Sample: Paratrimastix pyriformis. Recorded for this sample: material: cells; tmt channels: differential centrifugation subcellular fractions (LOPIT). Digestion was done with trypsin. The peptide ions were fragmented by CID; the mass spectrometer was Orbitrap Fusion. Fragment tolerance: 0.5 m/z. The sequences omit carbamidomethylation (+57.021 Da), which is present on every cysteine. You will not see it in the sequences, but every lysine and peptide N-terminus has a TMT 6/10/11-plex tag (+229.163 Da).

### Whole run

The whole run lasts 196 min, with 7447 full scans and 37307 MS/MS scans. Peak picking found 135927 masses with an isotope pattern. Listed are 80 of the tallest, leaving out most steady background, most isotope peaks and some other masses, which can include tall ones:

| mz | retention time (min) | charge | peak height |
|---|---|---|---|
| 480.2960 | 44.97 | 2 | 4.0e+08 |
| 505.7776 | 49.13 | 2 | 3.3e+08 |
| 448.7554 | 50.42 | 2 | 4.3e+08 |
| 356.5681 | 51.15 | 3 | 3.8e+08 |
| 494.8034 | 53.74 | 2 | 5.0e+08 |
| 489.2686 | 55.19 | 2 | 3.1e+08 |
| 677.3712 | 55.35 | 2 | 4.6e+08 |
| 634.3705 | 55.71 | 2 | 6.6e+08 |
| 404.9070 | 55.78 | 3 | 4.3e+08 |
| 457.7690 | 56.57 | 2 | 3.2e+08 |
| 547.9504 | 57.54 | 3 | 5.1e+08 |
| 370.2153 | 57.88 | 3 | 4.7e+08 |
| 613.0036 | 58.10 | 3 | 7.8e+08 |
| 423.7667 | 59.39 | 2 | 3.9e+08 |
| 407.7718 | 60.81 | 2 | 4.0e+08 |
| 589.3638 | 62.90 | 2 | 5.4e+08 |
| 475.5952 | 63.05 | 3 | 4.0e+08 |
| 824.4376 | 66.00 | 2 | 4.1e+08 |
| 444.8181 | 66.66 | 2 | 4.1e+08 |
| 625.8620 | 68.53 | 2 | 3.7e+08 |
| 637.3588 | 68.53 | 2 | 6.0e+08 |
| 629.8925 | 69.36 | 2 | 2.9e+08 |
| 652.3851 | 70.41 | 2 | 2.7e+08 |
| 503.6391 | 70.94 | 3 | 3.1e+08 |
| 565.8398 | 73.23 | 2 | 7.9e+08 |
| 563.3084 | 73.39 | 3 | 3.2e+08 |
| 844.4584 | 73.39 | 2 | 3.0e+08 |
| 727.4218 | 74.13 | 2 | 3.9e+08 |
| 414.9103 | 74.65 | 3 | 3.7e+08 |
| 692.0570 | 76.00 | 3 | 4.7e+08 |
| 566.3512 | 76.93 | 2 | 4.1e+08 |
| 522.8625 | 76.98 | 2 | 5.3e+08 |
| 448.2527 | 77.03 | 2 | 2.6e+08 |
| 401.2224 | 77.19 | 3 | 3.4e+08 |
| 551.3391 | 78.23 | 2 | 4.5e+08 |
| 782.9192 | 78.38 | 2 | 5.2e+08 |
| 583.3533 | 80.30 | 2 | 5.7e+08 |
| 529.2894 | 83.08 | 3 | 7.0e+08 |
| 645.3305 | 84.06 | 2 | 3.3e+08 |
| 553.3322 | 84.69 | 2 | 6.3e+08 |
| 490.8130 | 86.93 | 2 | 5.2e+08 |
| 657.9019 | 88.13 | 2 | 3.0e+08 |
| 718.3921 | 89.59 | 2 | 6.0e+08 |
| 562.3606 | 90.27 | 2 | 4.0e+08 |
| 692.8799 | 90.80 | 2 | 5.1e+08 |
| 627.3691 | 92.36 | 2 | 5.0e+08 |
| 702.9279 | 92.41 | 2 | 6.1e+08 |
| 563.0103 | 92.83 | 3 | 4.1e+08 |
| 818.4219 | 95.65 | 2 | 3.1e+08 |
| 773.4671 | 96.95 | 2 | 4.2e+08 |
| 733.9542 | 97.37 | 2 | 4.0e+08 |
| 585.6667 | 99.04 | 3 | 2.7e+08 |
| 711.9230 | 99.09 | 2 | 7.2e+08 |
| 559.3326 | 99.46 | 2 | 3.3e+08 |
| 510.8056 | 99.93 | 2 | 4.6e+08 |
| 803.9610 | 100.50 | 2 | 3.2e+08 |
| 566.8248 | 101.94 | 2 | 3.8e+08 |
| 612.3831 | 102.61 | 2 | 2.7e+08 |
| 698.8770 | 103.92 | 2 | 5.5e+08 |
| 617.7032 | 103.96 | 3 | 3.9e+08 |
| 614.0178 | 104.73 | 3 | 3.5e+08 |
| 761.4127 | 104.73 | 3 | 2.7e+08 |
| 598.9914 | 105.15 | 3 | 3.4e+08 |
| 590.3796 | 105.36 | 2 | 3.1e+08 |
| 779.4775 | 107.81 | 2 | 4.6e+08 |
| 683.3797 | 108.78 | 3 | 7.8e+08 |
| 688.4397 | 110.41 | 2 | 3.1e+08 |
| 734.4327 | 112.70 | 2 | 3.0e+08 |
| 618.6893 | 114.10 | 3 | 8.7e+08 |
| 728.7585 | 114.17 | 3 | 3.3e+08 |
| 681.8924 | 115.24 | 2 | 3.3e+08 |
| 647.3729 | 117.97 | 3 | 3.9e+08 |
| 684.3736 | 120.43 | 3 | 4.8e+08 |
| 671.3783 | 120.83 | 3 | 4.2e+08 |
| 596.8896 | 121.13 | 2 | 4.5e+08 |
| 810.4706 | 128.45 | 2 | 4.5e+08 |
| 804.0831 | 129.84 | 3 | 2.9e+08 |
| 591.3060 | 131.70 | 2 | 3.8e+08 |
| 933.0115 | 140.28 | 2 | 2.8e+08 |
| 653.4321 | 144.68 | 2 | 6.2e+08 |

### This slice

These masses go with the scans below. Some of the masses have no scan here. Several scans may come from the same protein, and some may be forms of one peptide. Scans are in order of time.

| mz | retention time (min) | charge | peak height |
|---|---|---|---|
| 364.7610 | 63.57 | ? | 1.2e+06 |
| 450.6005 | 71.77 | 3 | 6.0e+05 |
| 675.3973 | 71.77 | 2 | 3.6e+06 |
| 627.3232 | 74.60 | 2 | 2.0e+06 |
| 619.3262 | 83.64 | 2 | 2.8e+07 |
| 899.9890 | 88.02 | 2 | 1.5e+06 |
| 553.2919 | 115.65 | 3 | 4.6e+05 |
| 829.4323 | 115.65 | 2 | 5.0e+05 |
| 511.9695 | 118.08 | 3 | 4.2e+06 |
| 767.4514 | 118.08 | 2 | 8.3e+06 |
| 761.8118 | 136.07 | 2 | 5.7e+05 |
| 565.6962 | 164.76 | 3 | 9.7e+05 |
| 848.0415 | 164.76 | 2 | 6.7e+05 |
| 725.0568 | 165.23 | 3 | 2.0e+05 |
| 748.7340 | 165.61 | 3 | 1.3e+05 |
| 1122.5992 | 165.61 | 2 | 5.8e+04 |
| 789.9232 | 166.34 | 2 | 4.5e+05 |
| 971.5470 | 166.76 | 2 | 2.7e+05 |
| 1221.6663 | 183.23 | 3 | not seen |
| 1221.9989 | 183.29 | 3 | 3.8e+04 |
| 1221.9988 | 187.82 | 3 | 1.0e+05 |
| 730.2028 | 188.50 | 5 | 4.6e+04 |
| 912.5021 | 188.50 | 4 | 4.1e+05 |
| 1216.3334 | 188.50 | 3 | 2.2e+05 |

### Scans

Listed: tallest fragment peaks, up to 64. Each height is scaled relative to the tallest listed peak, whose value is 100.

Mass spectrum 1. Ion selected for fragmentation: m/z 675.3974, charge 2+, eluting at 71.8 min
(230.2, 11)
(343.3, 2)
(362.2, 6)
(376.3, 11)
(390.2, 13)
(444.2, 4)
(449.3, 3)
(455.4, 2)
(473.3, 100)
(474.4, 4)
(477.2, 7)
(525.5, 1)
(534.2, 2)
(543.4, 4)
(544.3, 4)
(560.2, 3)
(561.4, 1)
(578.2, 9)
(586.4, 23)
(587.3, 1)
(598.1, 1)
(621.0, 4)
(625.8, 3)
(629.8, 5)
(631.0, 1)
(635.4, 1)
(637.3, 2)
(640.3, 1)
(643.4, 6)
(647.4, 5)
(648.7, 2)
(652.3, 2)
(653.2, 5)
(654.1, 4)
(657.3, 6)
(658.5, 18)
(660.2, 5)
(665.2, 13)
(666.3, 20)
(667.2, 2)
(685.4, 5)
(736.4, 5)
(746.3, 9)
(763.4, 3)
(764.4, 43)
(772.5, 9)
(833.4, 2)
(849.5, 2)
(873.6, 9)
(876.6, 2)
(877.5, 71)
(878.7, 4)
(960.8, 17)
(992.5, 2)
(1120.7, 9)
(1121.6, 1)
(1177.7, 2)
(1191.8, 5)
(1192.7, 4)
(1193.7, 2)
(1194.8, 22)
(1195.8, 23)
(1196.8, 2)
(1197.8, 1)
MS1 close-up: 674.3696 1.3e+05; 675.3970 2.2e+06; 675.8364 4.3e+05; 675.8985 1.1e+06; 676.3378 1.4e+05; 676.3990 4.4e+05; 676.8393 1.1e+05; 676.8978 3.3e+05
Fragment annotation:
- 376.3: y1+
- 473.3: y2+
- 586.4: y3+
- 685.4: y4+
- 772.5: y5+
- 873.6: y6+
- 960.8: y7+
- 390.2: b1+
- 477.2: b2+
- 578.2: b3+
- 665.2: b4+
- 764.4: b5+
- 877.5: b6+
- 560.2: b3-H2O+
- 647.4: b4-H2O+
- 746.3: b5-H2O+
- 362.2: a1+
- 449.3: a2+
- 736.4: a5+
- 849.5: a6+
- 666.3: precursor-H2O++
- 474.4: y2+ M+1
- 587.3: y3+ M+1
Best hit: CSTSVLPK
Match confidence: high
Source protein: Narbonolide/10-deoxymethynolide synthase PikA1 (PAPYR_8948, A0ABQ8U9J5)

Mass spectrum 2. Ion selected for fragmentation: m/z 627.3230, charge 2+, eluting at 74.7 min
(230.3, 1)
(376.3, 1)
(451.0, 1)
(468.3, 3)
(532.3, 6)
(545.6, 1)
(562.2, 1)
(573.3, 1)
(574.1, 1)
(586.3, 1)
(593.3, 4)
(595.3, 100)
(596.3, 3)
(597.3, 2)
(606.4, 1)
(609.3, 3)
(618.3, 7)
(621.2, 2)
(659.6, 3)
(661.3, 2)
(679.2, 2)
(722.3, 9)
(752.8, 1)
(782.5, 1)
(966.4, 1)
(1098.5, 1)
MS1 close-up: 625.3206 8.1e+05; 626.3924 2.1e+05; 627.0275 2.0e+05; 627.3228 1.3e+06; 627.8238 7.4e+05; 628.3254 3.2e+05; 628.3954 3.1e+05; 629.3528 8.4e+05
Fragment annotation:
- 532.3: y4+
- 661.3: y5+
- 593.3: b3+
- 722.3: b4+
- 966.4: b6+
- 618.3: precursor-H2O++
Best hit: SFEEPM(+15.99)IR
Match confidence: fairly high
Source protein: Narbonolide/10-deoxymethynolide synthase PikA1 (PAPYR_8948, A0ABQ8U9J5)

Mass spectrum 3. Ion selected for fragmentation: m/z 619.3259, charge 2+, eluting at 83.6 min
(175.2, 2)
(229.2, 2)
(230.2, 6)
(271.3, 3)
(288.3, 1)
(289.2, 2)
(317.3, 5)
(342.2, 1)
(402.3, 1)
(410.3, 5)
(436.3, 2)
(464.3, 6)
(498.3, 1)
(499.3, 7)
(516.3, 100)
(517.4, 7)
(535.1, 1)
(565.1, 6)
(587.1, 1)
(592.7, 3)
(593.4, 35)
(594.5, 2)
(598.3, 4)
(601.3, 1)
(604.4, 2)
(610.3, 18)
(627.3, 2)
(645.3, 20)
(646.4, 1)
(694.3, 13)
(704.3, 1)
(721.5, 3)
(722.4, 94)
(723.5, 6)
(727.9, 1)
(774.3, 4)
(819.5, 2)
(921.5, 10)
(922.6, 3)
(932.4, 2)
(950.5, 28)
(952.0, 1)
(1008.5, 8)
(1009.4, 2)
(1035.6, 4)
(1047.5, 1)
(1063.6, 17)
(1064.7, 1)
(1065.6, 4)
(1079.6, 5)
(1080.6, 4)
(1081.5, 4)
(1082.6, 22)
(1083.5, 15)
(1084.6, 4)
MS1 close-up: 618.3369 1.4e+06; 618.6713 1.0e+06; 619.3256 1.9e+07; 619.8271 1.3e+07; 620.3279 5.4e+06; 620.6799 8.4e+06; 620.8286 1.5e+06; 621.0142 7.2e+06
Against scan 2, the neutral mass is about 15.99 Da lighter. The peaks in common include scan 2's b3+ and b4+. Moved by the same mass: that scan's b6+ to 950.5, y4+ to 516.3, y5+ to 645.3.
Fragment annotation:
- 175.2: y1+
- 288.3: y2+
- 516.3: y4+
- 645.3: y5+
- 774.3: y6+
- 921.5: y7+
- 317.3: b1+
- 464.3: b2+
- 593.4: b3+
- 722.4: b4+
- 819.5: b5+
- 950.5: b6+
- 1063.6: b7+
- 271.3: y2-NH3+
- 499.3: y4-NH3+
- 627.3: y5-H2O+
- 704.3: b4-H2O+
- 932.4: b6-H2O+
- 289.2: a1+
- 436.3: a2+
- 694.3: a4+
- 1035.6: a7+
- 610.3: precursor-H2O++
- 517.4: y4+ M+1
- 594.5: b3+ M+1
- 646.4: y5+ M+1
- 723.5: b4+ M+1
- 922.6: y7+ M+1
- 1064.7: b7+ M+1
Best hit: SFEEPMIR
Match confidence: high
Source protein: Narbonolide/10-deoxymethynolide synthase PikA1 (PAPYR_8948, A0ABQ8U9J5)

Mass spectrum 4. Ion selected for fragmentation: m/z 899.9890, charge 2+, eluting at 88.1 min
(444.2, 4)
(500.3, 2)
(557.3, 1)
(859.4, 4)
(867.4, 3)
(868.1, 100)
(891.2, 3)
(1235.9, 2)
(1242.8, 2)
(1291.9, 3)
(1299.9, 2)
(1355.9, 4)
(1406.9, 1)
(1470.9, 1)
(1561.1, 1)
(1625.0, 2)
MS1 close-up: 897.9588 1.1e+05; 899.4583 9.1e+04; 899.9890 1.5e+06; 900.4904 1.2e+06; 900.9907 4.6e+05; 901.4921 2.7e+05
Fragment annotation:
- 444.2: y4+
- 557.3: y5+
- 1299.9: y12+
- 1470.9: y14+
- 500.3: b3+
- 1242.8: b10+
- 1355.9: b11+
- 1625.0: b14+
- 891.2: precursor-H2O++
Best hit: VGNPM(+15.99)TGQVILPGDR
Match confidence: fairly high
Source protein: Narbonolide/10-deoxymethynolide synthase PikA1 (PAPYR_8948, A0ABQ8U9J5)

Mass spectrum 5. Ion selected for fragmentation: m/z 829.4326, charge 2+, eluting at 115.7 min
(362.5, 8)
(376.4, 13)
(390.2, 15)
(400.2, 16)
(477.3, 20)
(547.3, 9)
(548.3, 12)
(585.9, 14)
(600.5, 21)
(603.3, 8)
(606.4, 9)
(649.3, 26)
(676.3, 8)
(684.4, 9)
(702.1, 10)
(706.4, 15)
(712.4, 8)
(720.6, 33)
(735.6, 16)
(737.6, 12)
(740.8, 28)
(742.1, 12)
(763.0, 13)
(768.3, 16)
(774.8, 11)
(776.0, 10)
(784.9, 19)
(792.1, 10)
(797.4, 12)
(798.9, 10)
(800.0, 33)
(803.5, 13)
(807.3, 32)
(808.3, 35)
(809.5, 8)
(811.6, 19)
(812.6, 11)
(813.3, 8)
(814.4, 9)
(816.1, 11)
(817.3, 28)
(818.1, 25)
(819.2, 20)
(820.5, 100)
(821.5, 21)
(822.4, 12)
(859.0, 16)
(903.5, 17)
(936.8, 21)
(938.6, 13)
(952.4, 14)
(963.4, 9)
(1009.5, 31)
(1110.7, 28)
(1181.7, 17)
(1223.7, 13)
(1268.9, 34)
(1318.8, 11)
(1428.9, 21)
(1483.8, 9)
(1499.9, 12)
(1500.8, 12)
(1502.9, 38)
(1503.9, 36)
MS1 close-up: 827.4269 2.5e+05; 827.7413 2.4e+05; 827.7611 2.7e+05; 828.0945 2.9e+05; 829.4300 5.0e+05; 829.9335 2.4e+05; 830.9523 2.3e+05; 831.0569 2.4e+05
Fragment annotation:
- 706.4: y6+
- 938.6: y8+
- 1110.7: y10+
- 1181.7: y11+
- 1268.9: y12+
- 390.2: b1+
- 477.3: b2+
- 548.3: b3+
- 720.6: b5+
- 952.4: b7+
- 1223.7: b10+
- 1483.8: b12+
- 803.5: b6-H2O+
- 1318.8: b11-H2O+
- 649.3: b4+ or y5+
- 1009.5: y9+ or b8+
- 820.5: precursor-H2O++
Best hit: CSATATMGLTLFR
Match confidence: high
Source protein: Narbonolide/10-deoxymethynolide synthase PikA1 (PAPYR_8948, A0ABQ8U9J5)

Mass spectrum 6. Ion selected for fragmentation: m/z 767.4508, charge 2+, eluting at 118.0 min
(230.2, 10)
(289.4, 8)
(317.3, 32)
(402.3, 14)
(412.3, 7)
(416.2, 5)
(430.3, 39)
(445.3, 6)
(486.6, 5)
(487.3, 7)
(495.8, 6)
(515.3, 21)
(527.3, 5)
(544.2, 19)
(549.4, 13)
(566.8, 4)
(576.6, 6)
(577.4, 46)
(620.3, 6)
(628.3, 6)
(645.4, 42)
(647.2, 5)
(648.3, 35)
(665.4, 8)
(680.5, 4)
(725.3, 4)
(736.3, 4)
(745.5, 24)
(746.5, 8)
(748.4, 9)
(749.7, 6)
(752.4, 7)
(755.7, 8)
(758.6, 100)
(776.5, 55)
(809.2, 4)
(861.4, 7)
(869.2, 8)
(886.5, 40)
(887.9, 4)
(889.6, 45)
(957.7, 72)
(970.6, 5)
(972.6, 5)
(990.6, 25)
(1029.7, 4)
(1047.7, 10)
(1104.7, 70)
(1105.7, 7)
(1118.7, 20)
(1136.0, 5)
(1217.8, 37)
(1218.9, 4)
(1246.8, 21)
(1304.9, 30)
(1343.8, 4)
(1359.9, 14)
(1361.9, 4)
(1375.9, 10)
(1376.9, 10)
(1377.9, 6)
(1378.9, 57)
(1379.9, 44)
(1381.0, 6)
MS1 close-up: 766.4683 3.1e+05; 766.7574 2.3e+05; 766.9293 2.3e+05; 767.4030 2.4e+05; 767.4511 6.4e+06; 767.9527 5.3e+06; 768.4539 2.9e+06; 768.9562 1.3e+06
Fragment annotation:
- 416.2: y3+
- 487.3: y4+
- 544.2: y5+
- 645.4: y6+
- 886.5: y8+
- 957.7: y9+
- 1104.7: y10+
- 1217.8: y11+
- 317.3: b1+
- 430.3: b2+
- 577.4: b3+
- 648.3: b4+
- 776.5: b5+
- 889.6: b6+
- 990.6: b7+
- 1047.7: b8+
- 1118.7: b9+
- 1246.8: b10+
- 1359.9: b11+
- 527.3: y5-NH3+
- 628.3: y6-NH3+
- 412.3: b2-H2O+
- 972.6: b7-H2O+
- 1029.7: b8-H2O+
- 289.4: a1+
- 402.3: a2+
- 549.4: a3+
- 620.3: a4+
- 748.4: a5+
- 1105.7: y10+ M+1
- 1218.9: y11+ M+1
Best hit: SLFAQITGAQLR
Match confidence: high
Source protein: Narbonolide/10-deoxymethynolide synthase PikA1 (PAPYR_8948, A0ABQ8U9J5)

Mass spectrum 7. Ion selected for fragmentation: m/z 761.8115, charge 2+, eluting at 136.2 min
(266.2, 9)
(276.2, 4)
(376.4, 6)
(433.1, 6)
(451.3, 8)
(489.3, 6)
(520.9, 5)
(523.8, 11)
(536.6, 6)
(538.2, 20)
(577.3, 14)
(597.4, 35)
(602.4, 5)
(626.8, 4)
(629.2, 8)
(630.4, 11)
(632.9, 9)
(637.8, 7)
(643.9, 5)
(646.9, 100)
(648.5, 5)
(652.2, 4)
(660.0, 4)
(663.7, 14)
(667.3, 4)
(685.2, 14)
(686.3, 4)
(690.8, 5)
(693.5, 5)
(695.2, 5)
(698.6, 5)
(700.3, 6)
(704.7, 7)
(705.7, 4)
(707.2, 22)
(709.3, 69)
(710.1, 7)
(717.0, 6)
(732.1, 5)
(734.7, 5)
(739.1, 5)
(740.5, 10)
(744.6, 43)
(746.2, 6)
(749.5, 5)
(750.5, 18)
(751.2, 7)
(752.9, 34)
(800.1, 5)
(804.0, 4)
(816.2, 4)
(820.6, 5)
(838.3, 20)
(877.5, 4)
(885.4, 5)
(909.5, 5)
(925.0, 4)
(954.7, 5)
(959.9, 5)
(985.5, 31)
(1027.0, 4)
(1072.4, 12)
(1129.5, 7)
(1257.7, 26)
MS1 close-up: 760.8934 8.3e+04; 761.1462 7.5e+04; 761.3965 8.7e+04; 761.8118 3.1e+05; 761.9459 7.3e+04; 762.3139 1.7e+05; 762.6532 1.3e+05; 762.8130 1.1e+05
Fragment annotation:
- 266.2: y2+
- 451.3: y4+
- 538.2: y5+
- 685.2: y6+
- 816.2: y7+
- 707.2: b3+
- 838.3: b4+
- 985.5: b5+
- 1072.4: b6+
- 1129.5: b7+
- 1257.7: b8+
- 667.3: y6-H2O+
- 752.9: precursor-H2O++
- 686.3: y6+ M+1
Best hit: MCWMFSGQCS
Match confidence: high
Source protein: Narbonolide/10-deoxymethynolide synthase PikA1 (PAPYR_8948, A0ABQ8U9J5)

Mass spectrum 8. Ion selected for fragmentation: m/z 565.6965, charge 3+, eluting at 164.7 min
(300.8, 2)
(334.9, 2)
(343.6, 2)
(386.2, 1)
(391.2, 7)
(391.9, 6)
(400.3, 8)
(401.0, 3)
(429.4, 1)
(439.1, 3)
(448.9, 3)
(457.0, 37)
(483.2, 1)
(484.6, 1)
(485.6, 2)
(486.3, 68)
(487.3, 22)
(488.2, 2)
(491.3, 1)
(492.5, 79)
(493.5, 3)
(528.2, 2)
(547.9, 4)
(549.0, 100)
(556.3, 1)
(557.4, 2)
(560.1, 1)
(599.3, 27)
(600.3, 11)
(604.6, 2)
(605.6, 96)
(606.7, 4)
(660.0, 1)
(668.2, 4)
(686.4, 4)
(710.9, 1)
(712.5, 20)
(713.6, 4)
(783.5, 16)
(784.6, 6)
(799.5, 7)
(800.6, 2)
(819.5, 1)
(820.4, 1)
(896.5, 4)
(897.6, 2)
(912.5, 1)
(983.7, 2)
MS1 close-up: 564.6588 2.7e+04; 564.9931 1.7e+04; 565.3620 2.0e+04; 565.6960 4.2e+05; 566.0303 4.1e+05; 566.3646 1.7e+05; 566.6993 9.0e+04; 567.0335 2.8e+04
Fragment annotation:
- 486.3: y4+
- 712.5: y6+
- 783.5: y7+
- 896.5: y8+
- 448.9: y8++
- 686.4: b5+
- 799.5: b6+
- 457.0: b7++
- 983.7: b8+
- 492.5: b8++
- 605.6: b10++
- 549.0: y10++ or b9++
- 599.3: b4+ or y5+
- 487.3: y4+ M+1
- 713.6: y6+ M+1
- 784.6: y7+ M+1
- 800.6: b6+ M+1
- 897.6: y8+ M+1
Best hit: AQVASILALLPLTR
Match confidence: high
Source protein: Narbonolide/10-deoxymethynolide synthase PikA1 (PAPYR_8948, A0ABQ8U9J5)

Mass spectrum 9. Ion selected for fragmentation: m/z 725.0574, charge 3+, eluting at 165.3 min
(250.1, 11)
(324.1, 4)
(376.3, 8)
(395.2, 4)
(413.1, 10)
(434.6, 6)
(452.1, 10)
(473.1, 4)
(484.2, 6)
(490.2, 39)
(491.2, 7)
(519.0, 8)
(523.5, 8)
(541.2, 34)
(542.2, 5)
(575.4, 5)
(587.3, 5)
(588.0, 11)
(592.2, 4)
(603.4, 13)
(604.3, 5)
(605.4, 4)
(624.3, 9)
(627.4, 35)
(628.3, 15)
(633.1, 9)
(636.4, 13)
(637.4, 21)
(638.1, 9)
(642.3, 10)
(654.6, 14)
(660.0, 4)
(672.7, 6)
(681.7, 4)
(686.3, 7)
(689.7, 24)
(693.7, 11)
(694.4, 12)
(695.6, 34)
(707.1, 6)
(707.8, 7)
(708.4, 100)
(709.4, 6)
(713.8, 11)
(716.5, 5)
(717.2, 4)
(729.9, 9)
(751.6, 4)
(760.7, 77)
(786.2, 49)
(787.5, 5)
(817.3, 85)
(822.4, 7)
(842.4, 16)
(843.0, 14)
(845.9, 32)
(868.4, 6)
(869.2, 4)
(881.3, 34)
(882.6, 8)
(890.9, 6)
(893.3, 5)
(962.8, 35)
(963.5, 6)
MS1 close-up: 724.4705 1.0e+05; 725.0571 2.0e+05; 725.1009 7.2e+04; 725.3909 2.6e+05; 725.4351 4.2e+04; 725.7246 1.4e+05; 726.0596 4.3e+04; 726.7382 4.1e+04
Fragment annotation:
- 250.1: y2+
- 413.1: y3+
- 484.2: y4+
- 541.2: y5+
- 627.4: b5+
- 868.4: b8+
- 519.0: b10++
- 575.4: b11++
- 633.1: b12++
- 689.7: b13++
- 760.7: b15++
- 817.3: b16++
- 845.9: b17++
- 881.3: b18++
- 962.8: b19++
- 395.2: y3-H2O+
- 636.4: y6-H2O+
- 542.2: y5+ M+1
- 628.3: b5+ M+1
Best hit: ALAAAPGSPALDLAALGAYCA
Match confidence: fairly high
Source protein: Narbonolide/10-deoxymethynolide synthase PikA1 (PAPYR_8948, A0ABQ8U9J5)

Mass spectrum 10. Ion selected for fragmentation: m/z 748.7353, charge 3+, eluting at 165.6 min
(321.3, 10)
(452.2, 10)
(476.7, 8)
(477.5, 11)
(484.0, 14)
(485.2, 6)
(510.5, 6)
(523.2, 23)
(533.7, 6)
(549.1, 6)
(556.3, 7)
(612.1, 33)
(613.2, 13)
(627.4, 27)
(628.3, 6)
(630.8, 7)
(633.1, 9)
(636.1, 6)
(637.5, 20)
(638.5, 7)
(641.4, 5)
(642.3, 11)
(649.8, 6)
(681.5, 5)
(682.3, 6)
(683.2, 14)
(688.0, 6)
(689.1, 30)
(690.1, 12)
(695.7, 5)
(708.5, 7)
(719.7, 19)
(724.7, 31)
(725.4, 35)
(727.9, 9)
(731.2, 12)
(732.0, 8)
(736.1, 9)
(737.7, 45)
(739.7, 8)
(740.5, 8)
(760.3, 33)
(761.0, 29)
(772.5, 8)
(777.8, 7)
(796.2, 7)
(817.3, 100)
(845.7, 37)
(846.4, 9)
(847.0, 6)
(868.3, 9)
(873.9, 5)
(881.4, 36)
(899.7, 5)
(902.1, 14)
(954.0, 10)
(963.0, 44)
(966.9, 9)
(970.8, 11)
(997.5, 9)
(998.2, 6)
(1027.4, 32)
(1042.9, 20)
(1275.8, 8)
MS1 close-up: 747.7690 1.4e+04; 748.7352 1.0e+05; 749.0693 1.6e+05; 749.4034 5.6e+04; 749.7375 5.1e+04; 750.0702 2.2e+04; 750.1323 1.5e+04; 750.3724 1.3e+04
Compared with scan 9, this peptide measures about 71.03 Da heavier. Shared peaks include scan 9's b5+, b8+, b12++, b15++, b16++, b17++, b18++ and b19++. Moved by the same mass, divided by the ion's charge: that scan's b13++ to 724.7 (b14++ here), y2+ to 321.3 (y3+ here), y3+ to 484.0 (y4+ here), y5+ to 612.1 (y6+ here).
Fragment annotation:
- 321.3: y3+
- 484.0: y4+
- 612.1: y6+
- 725.4: y7+
- 796.2: y8+
- 556.3: b4+
- 627.4: b5+
- 868.3: b8+
- 633.1: b12++
- 724.7: b14++
- 760.3: b15++
- 817.3: b16++
- 845.7: b17++
- 881.4: b18++
- 963.0: b19++
- 1042.9: b20++
- 613.2: y6+ M+1
- 628.3: b5+ M+1
Best hit: ALAAAPGSPALDLAALGAYCAA
Match confidence: fairly high
Source protein: Narbonolide/10-deoxymethynolide synthase PikA1 (PAPYR_8948, A0ABQ8U9J5)

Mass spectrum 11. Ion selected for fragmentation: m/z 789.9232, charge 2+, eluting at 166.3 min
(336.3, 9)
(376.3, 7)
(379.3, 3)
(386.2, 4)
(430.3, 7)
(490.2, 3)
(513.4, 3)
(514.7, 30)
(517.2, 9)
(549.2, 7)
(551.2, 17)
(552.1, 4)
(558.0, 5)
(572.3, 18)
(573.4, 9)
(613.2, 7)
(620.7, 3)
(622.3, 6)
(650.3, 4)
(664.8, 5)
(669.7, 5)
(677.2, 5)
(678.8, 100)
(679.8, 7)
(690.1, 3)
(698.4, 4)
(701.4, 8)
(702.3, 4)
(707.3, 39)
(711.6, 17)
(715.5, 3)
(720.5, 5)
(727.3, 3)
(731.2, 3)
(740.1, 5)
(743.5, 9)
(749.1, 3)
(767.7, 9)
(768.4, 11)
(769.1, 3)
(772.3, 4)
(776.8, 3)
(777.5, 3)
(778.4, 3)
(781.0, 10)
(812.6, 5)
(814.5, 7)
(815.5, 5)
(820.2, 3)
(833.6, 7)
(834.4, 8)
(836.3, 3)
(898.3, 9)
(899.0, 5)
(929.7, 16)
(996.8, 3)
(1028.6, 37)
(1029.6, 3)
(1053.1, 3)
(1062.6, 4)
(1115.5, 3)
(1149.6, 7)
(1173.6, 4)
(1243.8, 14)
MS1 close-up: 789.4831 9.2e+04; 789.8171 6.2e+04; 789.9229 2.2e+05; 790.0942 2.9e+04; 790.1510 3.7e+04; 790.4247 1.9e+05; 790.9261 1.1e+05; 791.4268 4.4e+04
Fragment annotation:
- 336.3: y3+
- 551.2: y5+
- 650.3: y6+
- 1062.6: y9+
- 1149.6: y10+
- 430.3: b2+
- 517.2: b3+
- 743.5: b5+
- 929.7: b6+
- 1028.6: b7+
- 1243.8: b9+
- 715.5: a5+
- 781.0: precursor-H2O++
- 552.1: y5+ M+1
- 1029.6: b7+ M+1
Best hit: SISPEWVSQLGF
Match confidence: high
Source protein: Narbonolide/10-deoxymethynolide synthase PikA1 (PAPYR_8948, A0ABQ8U9J5)

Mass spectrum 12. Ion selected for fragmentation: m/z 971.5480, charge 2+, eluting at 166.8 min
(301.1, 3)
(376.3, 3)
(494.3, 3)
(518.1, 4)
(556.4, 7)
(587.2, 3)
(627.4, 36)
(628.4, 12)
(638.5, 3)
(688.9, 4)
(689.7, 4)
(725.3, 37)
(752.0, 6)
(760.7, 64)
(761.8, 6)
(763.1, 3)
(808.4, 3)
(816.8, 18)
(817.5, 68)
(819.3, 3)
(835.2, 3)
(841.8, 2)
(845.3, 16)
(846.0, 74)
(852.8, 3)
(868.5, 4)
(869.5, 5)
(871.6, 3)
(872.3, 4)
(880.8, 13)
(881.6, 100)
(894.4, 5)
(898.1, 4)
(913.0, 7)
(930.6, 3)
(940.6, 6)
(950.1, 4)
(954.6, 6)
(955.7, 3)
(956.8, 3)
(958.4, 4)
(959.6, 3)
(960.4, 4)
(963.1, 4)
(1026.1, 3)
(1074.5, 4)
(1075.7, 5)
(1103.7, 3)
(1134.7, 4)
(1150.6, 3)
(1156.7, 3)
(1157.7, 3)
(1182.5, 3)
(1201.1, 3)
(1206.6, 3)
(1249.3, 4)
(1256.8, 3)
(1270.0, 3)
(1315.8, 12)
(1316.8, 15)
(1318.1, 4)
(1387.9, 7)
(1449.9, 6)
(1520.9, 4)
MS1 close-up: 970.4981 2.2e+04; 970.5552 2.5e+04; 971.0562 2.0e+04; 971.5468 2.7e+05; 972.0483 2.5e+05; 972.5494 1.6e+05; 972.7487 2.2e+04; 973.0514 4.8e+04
Compared with scan 10, the neutral mass is about 302.10 Da lighter. Recurring here: that scan's b4+, b5+ and b8+. Moved by the same mass: that scan's y8+ to 494.3 (y5+ here).
Fragment annotation:
- 494.3: y5+
- 1074.5: y11+
- 1315.8: y14+
- 301.1: b1+
- 556.4: b4+
- 627.4: b5+
- 868.5: b8+
- 628.4: b5+ M+1
Best hit: ALAAAPGSPALDLAALGAY
Match confidence: medium
Source protein: Narbonolide/10-deoxymethynolide synthase PikA1 (PAPYR_8948, A0ABQ8U9J5), if the peptide is right

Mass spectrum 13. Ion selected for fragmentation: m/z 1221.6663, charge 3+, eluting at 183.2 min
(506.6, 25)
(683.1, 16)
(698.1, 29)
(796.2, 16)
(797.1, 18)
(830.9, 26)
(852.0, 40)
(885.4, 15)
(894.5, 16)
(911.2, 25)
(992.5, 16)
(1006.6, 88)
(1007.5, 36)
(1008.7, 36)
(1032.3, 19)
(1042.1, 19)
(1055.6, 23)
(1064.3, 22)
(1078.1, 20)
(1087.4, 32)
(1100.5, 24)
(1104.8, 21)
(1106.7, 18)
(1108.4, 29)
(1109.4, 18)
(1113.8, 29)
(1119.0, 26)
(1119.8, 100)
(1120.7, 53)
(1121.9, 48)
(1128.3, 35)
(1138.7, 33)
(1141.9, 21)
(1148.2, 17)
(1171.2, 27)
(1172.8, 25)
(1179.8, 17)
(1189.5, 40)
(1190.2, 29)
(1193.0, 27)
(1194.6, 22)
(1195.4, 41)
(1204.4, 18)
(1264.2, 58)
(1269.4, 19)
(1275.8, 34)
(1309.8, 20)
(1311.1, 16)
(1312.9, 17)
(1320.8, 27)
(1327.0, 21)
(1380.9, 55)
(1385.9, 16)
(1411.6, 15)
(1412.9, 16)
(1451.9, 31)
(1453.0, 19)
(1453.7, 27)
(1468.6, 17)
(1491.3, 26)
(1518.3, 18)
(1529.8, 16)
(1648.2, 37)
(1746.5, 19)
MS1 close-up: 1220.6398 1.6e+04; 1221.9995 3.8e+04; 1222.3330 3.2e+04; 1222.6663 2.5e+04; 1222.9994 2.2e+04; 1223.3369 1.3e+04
Fragment annotation:
- 1006.6: y8+
- 1119.8: y9+
- 894.5: y16++
- 1106.7: y20++
- 1275.8: y24++
- 1113.8: b9+
- 1309.8: b11+
- 1380.9: b12+
- 1451.9: b13+
- 1648.2: b15+
- 1108.4: b21++
- 1172.8: b22++
- 1491.3: b28++
- 1007.5: y8+ M+1
- 1120.7: y9+ M+1
- 1453.0: b13+ M+1
Best hit: VMTPILGATPVAAPVVEGPNAETVLPLLTEM(+15.99)MR
Match confidence: low
Other possibilities: VMTPILGATPVAAPVVEGPNAETVLPLLTEMM(+15.99)R (low)
Source protein: Narbonolide/10-deoxymethynolide synthase PikA1 (PAPYR_8948, A0ABQ8U9J5)

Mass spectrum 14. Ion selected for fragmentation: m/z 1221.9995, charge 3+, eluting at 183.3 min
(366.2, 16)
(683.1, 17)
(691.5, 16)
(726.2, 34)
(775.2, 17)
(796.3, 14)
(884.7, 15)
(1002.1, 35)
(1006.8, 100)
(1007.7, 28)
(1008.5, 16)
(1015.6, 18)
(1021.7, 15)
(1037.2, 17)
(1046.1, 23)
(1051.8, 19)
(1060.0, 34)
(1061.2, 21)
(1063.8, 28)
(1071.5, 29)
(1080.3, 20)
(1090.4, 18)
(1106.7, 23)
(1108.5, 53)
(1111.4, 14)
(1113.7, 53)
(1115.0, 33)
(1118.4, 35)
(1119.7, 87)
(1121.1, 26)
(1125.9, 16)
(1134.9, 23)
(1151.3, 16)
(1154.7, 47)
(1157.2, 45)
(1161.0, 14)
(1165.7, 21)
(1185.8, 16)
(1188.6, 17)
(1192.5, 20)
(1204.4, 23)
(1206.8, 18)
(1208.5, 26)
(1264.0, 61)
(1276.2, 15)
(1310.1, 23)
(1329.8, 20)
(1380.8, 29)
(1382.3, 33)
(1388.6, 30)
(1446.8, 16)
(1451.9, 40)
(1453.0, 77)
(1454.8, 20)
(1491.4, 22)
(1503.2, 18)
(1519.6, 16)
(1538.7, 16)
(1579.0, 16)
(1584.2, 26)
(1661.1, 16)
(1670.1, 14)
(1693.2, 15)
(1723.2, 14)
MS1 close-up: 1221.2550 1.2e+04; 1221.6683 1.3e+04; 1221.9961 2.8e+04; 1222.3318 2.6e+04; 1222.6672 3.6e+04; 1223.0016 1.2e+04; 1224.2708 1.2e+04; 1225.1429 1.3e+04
Fragment annotation:
- 1119.7: y9+
- 1106.7: y20++
- 1276.2: y24++
- 1446.8: y28++
- 1503.2: y29++
- 884.7: b6+
- 1113.7: b9+
- 1380.8: b12+
- 1451.9: b13+
- 775.2: b14++
- 1015.6: b19++
- 1108.5: b21++
- 1006.8: b19-H2O++
- 1063.8: b20-H2O++
- 1264.0: b24-H2O++
Best hit: VMTPILGATPVAAPVVEGPNAETVLPLLTEM(+15.99)MR picked at isotope +1
Match confidence: low
Other possibilities: VMTPILGATPVAAPVVEGPNAETVLPLLTEMM(+15.99)R picked at isotope +1 (low)
Source protein: Narbonolide/10-deoxymethynolide synthase PikA1 (PAPYR_8948, A0ABQ8U9J5)

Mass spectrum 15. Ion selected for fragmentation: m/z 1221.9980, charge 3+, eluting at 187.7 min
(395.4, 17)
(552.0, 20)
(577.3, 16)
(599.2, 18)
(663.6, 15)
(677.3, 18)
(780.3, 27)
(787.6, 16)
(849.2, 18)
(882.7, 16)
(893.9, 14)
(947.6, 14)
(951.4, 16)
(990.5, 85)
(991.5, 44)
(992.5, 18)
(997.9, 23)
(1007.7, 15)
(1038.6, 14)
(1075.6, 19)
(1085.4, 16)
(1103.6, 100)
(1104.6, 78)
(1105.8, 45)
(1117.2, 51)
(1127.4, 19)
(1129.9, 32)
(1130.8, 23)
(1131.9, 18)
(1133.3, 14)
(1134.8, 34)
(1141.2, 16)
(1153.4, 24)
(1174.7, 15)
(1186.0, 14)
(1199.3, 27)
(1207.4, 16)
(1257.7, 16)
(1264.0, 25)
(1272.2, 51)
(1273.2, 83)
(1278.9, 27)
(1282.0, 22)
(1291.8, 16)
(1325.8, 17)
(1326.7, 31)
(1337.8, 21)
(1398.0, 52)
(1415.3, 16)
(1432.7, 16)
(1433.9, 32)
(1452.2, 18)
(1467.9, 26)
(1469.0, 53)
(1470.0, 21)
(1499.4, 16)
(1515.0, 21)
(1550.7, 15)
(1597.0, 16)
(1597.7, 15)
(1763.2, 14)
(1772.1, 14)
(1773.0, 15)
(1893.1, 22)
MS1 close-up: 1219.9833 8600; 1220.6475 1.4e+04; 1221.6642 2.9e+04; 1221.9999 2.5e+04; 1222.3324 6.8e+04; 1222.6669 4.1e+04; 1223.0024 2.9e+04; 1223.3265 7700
Fragment annotation:
- 780.3: y6+
- 990.5: y8+
- 1103.6: y9+
- 1432.7: y12+
- 1772.1: y16+
- 951.4: y17++
- 577.3: b3+
- 787.6: b5+
- 1129.9: b9+
- 1325.8: b11+
- 663.6: b11++
- 1467.9: b13+
- 1763.2: b16+
- 991.5: y8+ M+1
- 1104.6: y9+ M+1
- 1130.8: b9+ M+1
- 1773.0: y16+ M+1
Best hit: VM(+15.99)TPILGATPVAAPVVEGPNAETVLPLLTEMMR picked at isotope +1
Match confidence: low
Other possibilities: VM(+15.99)TPILGATPVAAPVVEGPN(+0.98)AETVLPLLTEMMR (low)
Source protein: Narbonolide/10-deoxymethynolide synthase PikA1 (PAPYR_8948, A0ABQ8U9J5)

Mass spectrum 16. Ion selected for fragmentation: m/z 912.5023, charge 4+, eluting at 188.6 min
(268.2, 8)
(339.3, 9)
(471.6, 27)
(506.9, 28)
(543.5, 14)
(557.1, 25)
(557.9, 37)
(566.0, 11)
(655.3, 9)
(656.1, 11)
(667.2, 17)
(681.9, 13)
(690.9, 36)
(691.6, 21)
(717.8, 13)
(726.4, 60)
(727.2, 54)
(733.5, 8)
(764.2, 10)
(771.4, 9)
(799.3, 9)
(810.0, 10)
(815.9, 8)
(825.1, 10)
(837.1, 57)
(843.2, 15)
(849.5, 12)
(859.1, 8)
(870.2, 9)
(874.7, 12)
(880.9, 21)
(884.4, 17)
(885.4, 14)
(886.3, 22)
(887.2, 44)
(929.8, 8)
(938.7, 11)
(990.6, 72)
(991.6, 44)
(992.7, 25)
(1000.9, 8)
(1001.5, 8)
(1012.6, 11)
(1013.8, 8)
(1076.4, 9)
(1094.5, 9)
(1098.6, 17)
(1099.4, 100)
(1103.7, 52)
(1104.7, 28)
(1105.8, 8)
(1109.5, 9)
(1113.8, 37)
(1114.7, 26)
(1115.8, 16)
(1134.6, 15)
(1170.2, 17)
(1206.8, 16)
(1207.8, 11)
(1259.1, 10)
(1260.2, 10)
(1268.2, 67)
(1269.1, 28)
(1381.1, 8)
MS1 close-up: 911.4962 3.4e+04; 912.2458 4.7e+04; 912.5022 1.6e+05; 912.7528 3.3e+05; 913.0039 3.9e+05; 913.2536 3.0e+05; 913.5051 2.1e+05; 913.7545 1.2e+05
Fragment annotation:
- 667.2: y5+
- 990.6: y8+
- 1103.7: y9+
- 1000.9: y18++
- 1098.6: y20++
- 771.4: b5+
- 884.4: b6+
- 1012.6: b8+
- 1113.8: b9+
- 1381.1: b12+
- 938.7: b17++
- 929.8: b17-H2O++
- 991.6: y8+ M+1
- 1104.7: y9+ M+1
- 1114.7: b9+ M+1
Best hit: VMTPILGATPVAAPVVEGPNAETVLPLLTEMMR
Match confidence: fairly high
Source protein: Narbonolide/10-deoxymethynolide synthase PikA1 (PAPYR_8948, A0ABQ8U9J5)

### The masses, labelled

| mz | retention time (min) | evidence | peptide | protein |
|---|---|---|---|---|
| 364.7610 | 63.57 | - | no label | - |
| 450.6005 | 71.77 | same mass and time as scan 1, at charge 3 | CSTSVLPK | Narbonolide/10-deoxymethynolide synthase PikA1 (A0ABQ8U9J5) |
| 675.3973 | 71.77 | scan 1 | CSTSVLPK | Narbonolide/10-deoxymethynolide synthase PikA1 (A0ABQ8U9J5) |
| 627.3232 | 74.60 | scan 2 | SFEEPM(+15.99)IR | Narbonolide/10-deoxymethynolide synthase PikA1 (A0ABQ8U9J5) |
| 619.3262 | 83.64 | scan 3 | SFEEPMIR | Narbonolide/10-deoxymethynolide synthase PikA1 (A0ABQ8U9J5) |
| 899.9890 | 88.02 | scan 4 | VGNPM(+15.99)TGQVILPGDR | Narbonolide/10-deoxymethynolide synthase PikA1 (A0ABQ8U9J5) |
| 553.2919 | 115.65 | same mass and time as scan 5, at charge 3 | CSATATMGLTLFR | Narbonolide/10-deoxymethynolide synthase PikA1 (A0ABQ8U9J5) |
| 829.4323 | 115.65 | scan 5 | CSATATMGLTLFR | Narbonolide/10-deoxymethynolide synthase PikA1 (A0ABQ8U9J5) |
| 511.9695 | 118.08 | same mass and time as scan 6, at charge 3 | SLFAQITGAQLR | Narbonolide/10-deoxymethynolide synthase PikA1 (A0ABQ8U9J5) |
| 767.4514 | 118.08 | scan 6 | SLFAQITGAQLR | Narbonolide/10-deoxymethynolide synthase PikA1 (A0ABQ8U9J5) |
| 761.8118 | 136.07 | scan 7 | MCWMFSGQCS | Narbonolide/10-deoxymethynolide synthase PikA1 (A0ABQ8U9J5) |
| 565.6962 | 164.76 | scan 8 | AQVASILALLPLTR | Narbonolide/10-deoxymethynolide synthase PikA1 (A0ABQ8U9J5) |
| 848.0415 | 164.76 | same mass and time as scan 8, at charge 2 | AQVASILALLPLTR | Narbonolide/10-deoxymethynolide synthase PikA1 (A0ABQ8U9J5) |
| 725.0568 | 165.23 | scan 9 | ALAAAPGSPALDLAALGAYCA | Narbonolide/10-deoxymethynolide synthase PikA1 (A0ABQ8U9J5) |
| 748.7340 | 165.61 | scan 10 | ALAAAPGSPALDLAALGAYCAA | Narbonolide/10-deoxymethynolide synthase PikA1 (A0ABQ8U9J5) |
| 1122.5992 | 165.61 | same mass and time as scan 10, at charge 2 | ALAAAPGSPALDLAALGAYCAA | Narbonolide/10-deoxymethynolide synthase PikA1 (A0ABQ8U9J5) |
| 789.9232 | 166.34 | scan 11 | SISPEWVSQLGF | Narbonolide/10-deoxymethynolide synthase PikA1 (A0ABQ8U9J5) |
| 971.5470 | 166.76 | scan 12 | ALAAAPGSPALDLAALGAY (uncertain) | Narbonolide/10-deoxymethynolide synthase PikA1 (A0ABQ8U9J5), if the peptide is right |
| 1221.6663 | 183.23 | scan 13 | VMTPILGATPVAAPVVEGPNAETVLPLLTEM(+15.99)MR (site uncertain) | Narbonolide/10-deoxymethynolide synthase PikA1 (A0ABQ8U9J5) |
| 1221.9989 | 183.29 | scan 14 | VMTPILGATPVAAPVVEGPNAETVLPLLTEM(+15.99)MR picked at isotope +1 (site uncertain) | Narbonolide/10-deoxymethynolide synthase PikA1 (A0ABQ8U9J5) |
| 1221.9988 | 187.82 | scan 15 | VM(+15.99)TPILGATPVAAPVVEGPNAETVLPLLTEMMR picked at isotope +1 (uncertain) | Narbonolide/10-deoxymethynolide synthase PikA1 (A0ABQ8U9J5) |
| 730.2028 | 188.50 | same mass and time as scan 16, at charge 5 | VMTPILGATPVAAPVVEGPNAETVLPLLTEMMR | Narbonolide/10-deoxymethynolide synthase PikA1 (A0ABQ8U9J5) |
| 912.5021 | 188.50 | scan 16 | VMTPILGATPVAAPVVEGPNAETVLPLLTEMMR | Narbonolide/10-deoxymethynolide synthase PikA1 (A0ABQ8U9J5) |
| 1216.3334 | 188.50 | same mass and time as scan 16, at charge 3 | VMTPILGATPVAAPVVEGPNAETVLPLLTEMMR | Narbonolide/10-deoxymethynolide synthase PikA1 (A0ABQ8U9J5) |

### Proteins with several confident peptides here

- Scans 1, 2, 3, 4, 5, 6, 7, 8, 9, 10, 11, 13, 14, 15 and 16: 11 peptides of Narbonolide/10-deoxymethynolide synthase PikA1 (PAPYR_8948, A0ABQ8U9J5). These scans cover residues 74-85, 130-141, 161-168, 266-279, 341-362, 414-421, 425-445, 657-671 and 785-817 of its 17079 residues. Scan 12 may belong here too.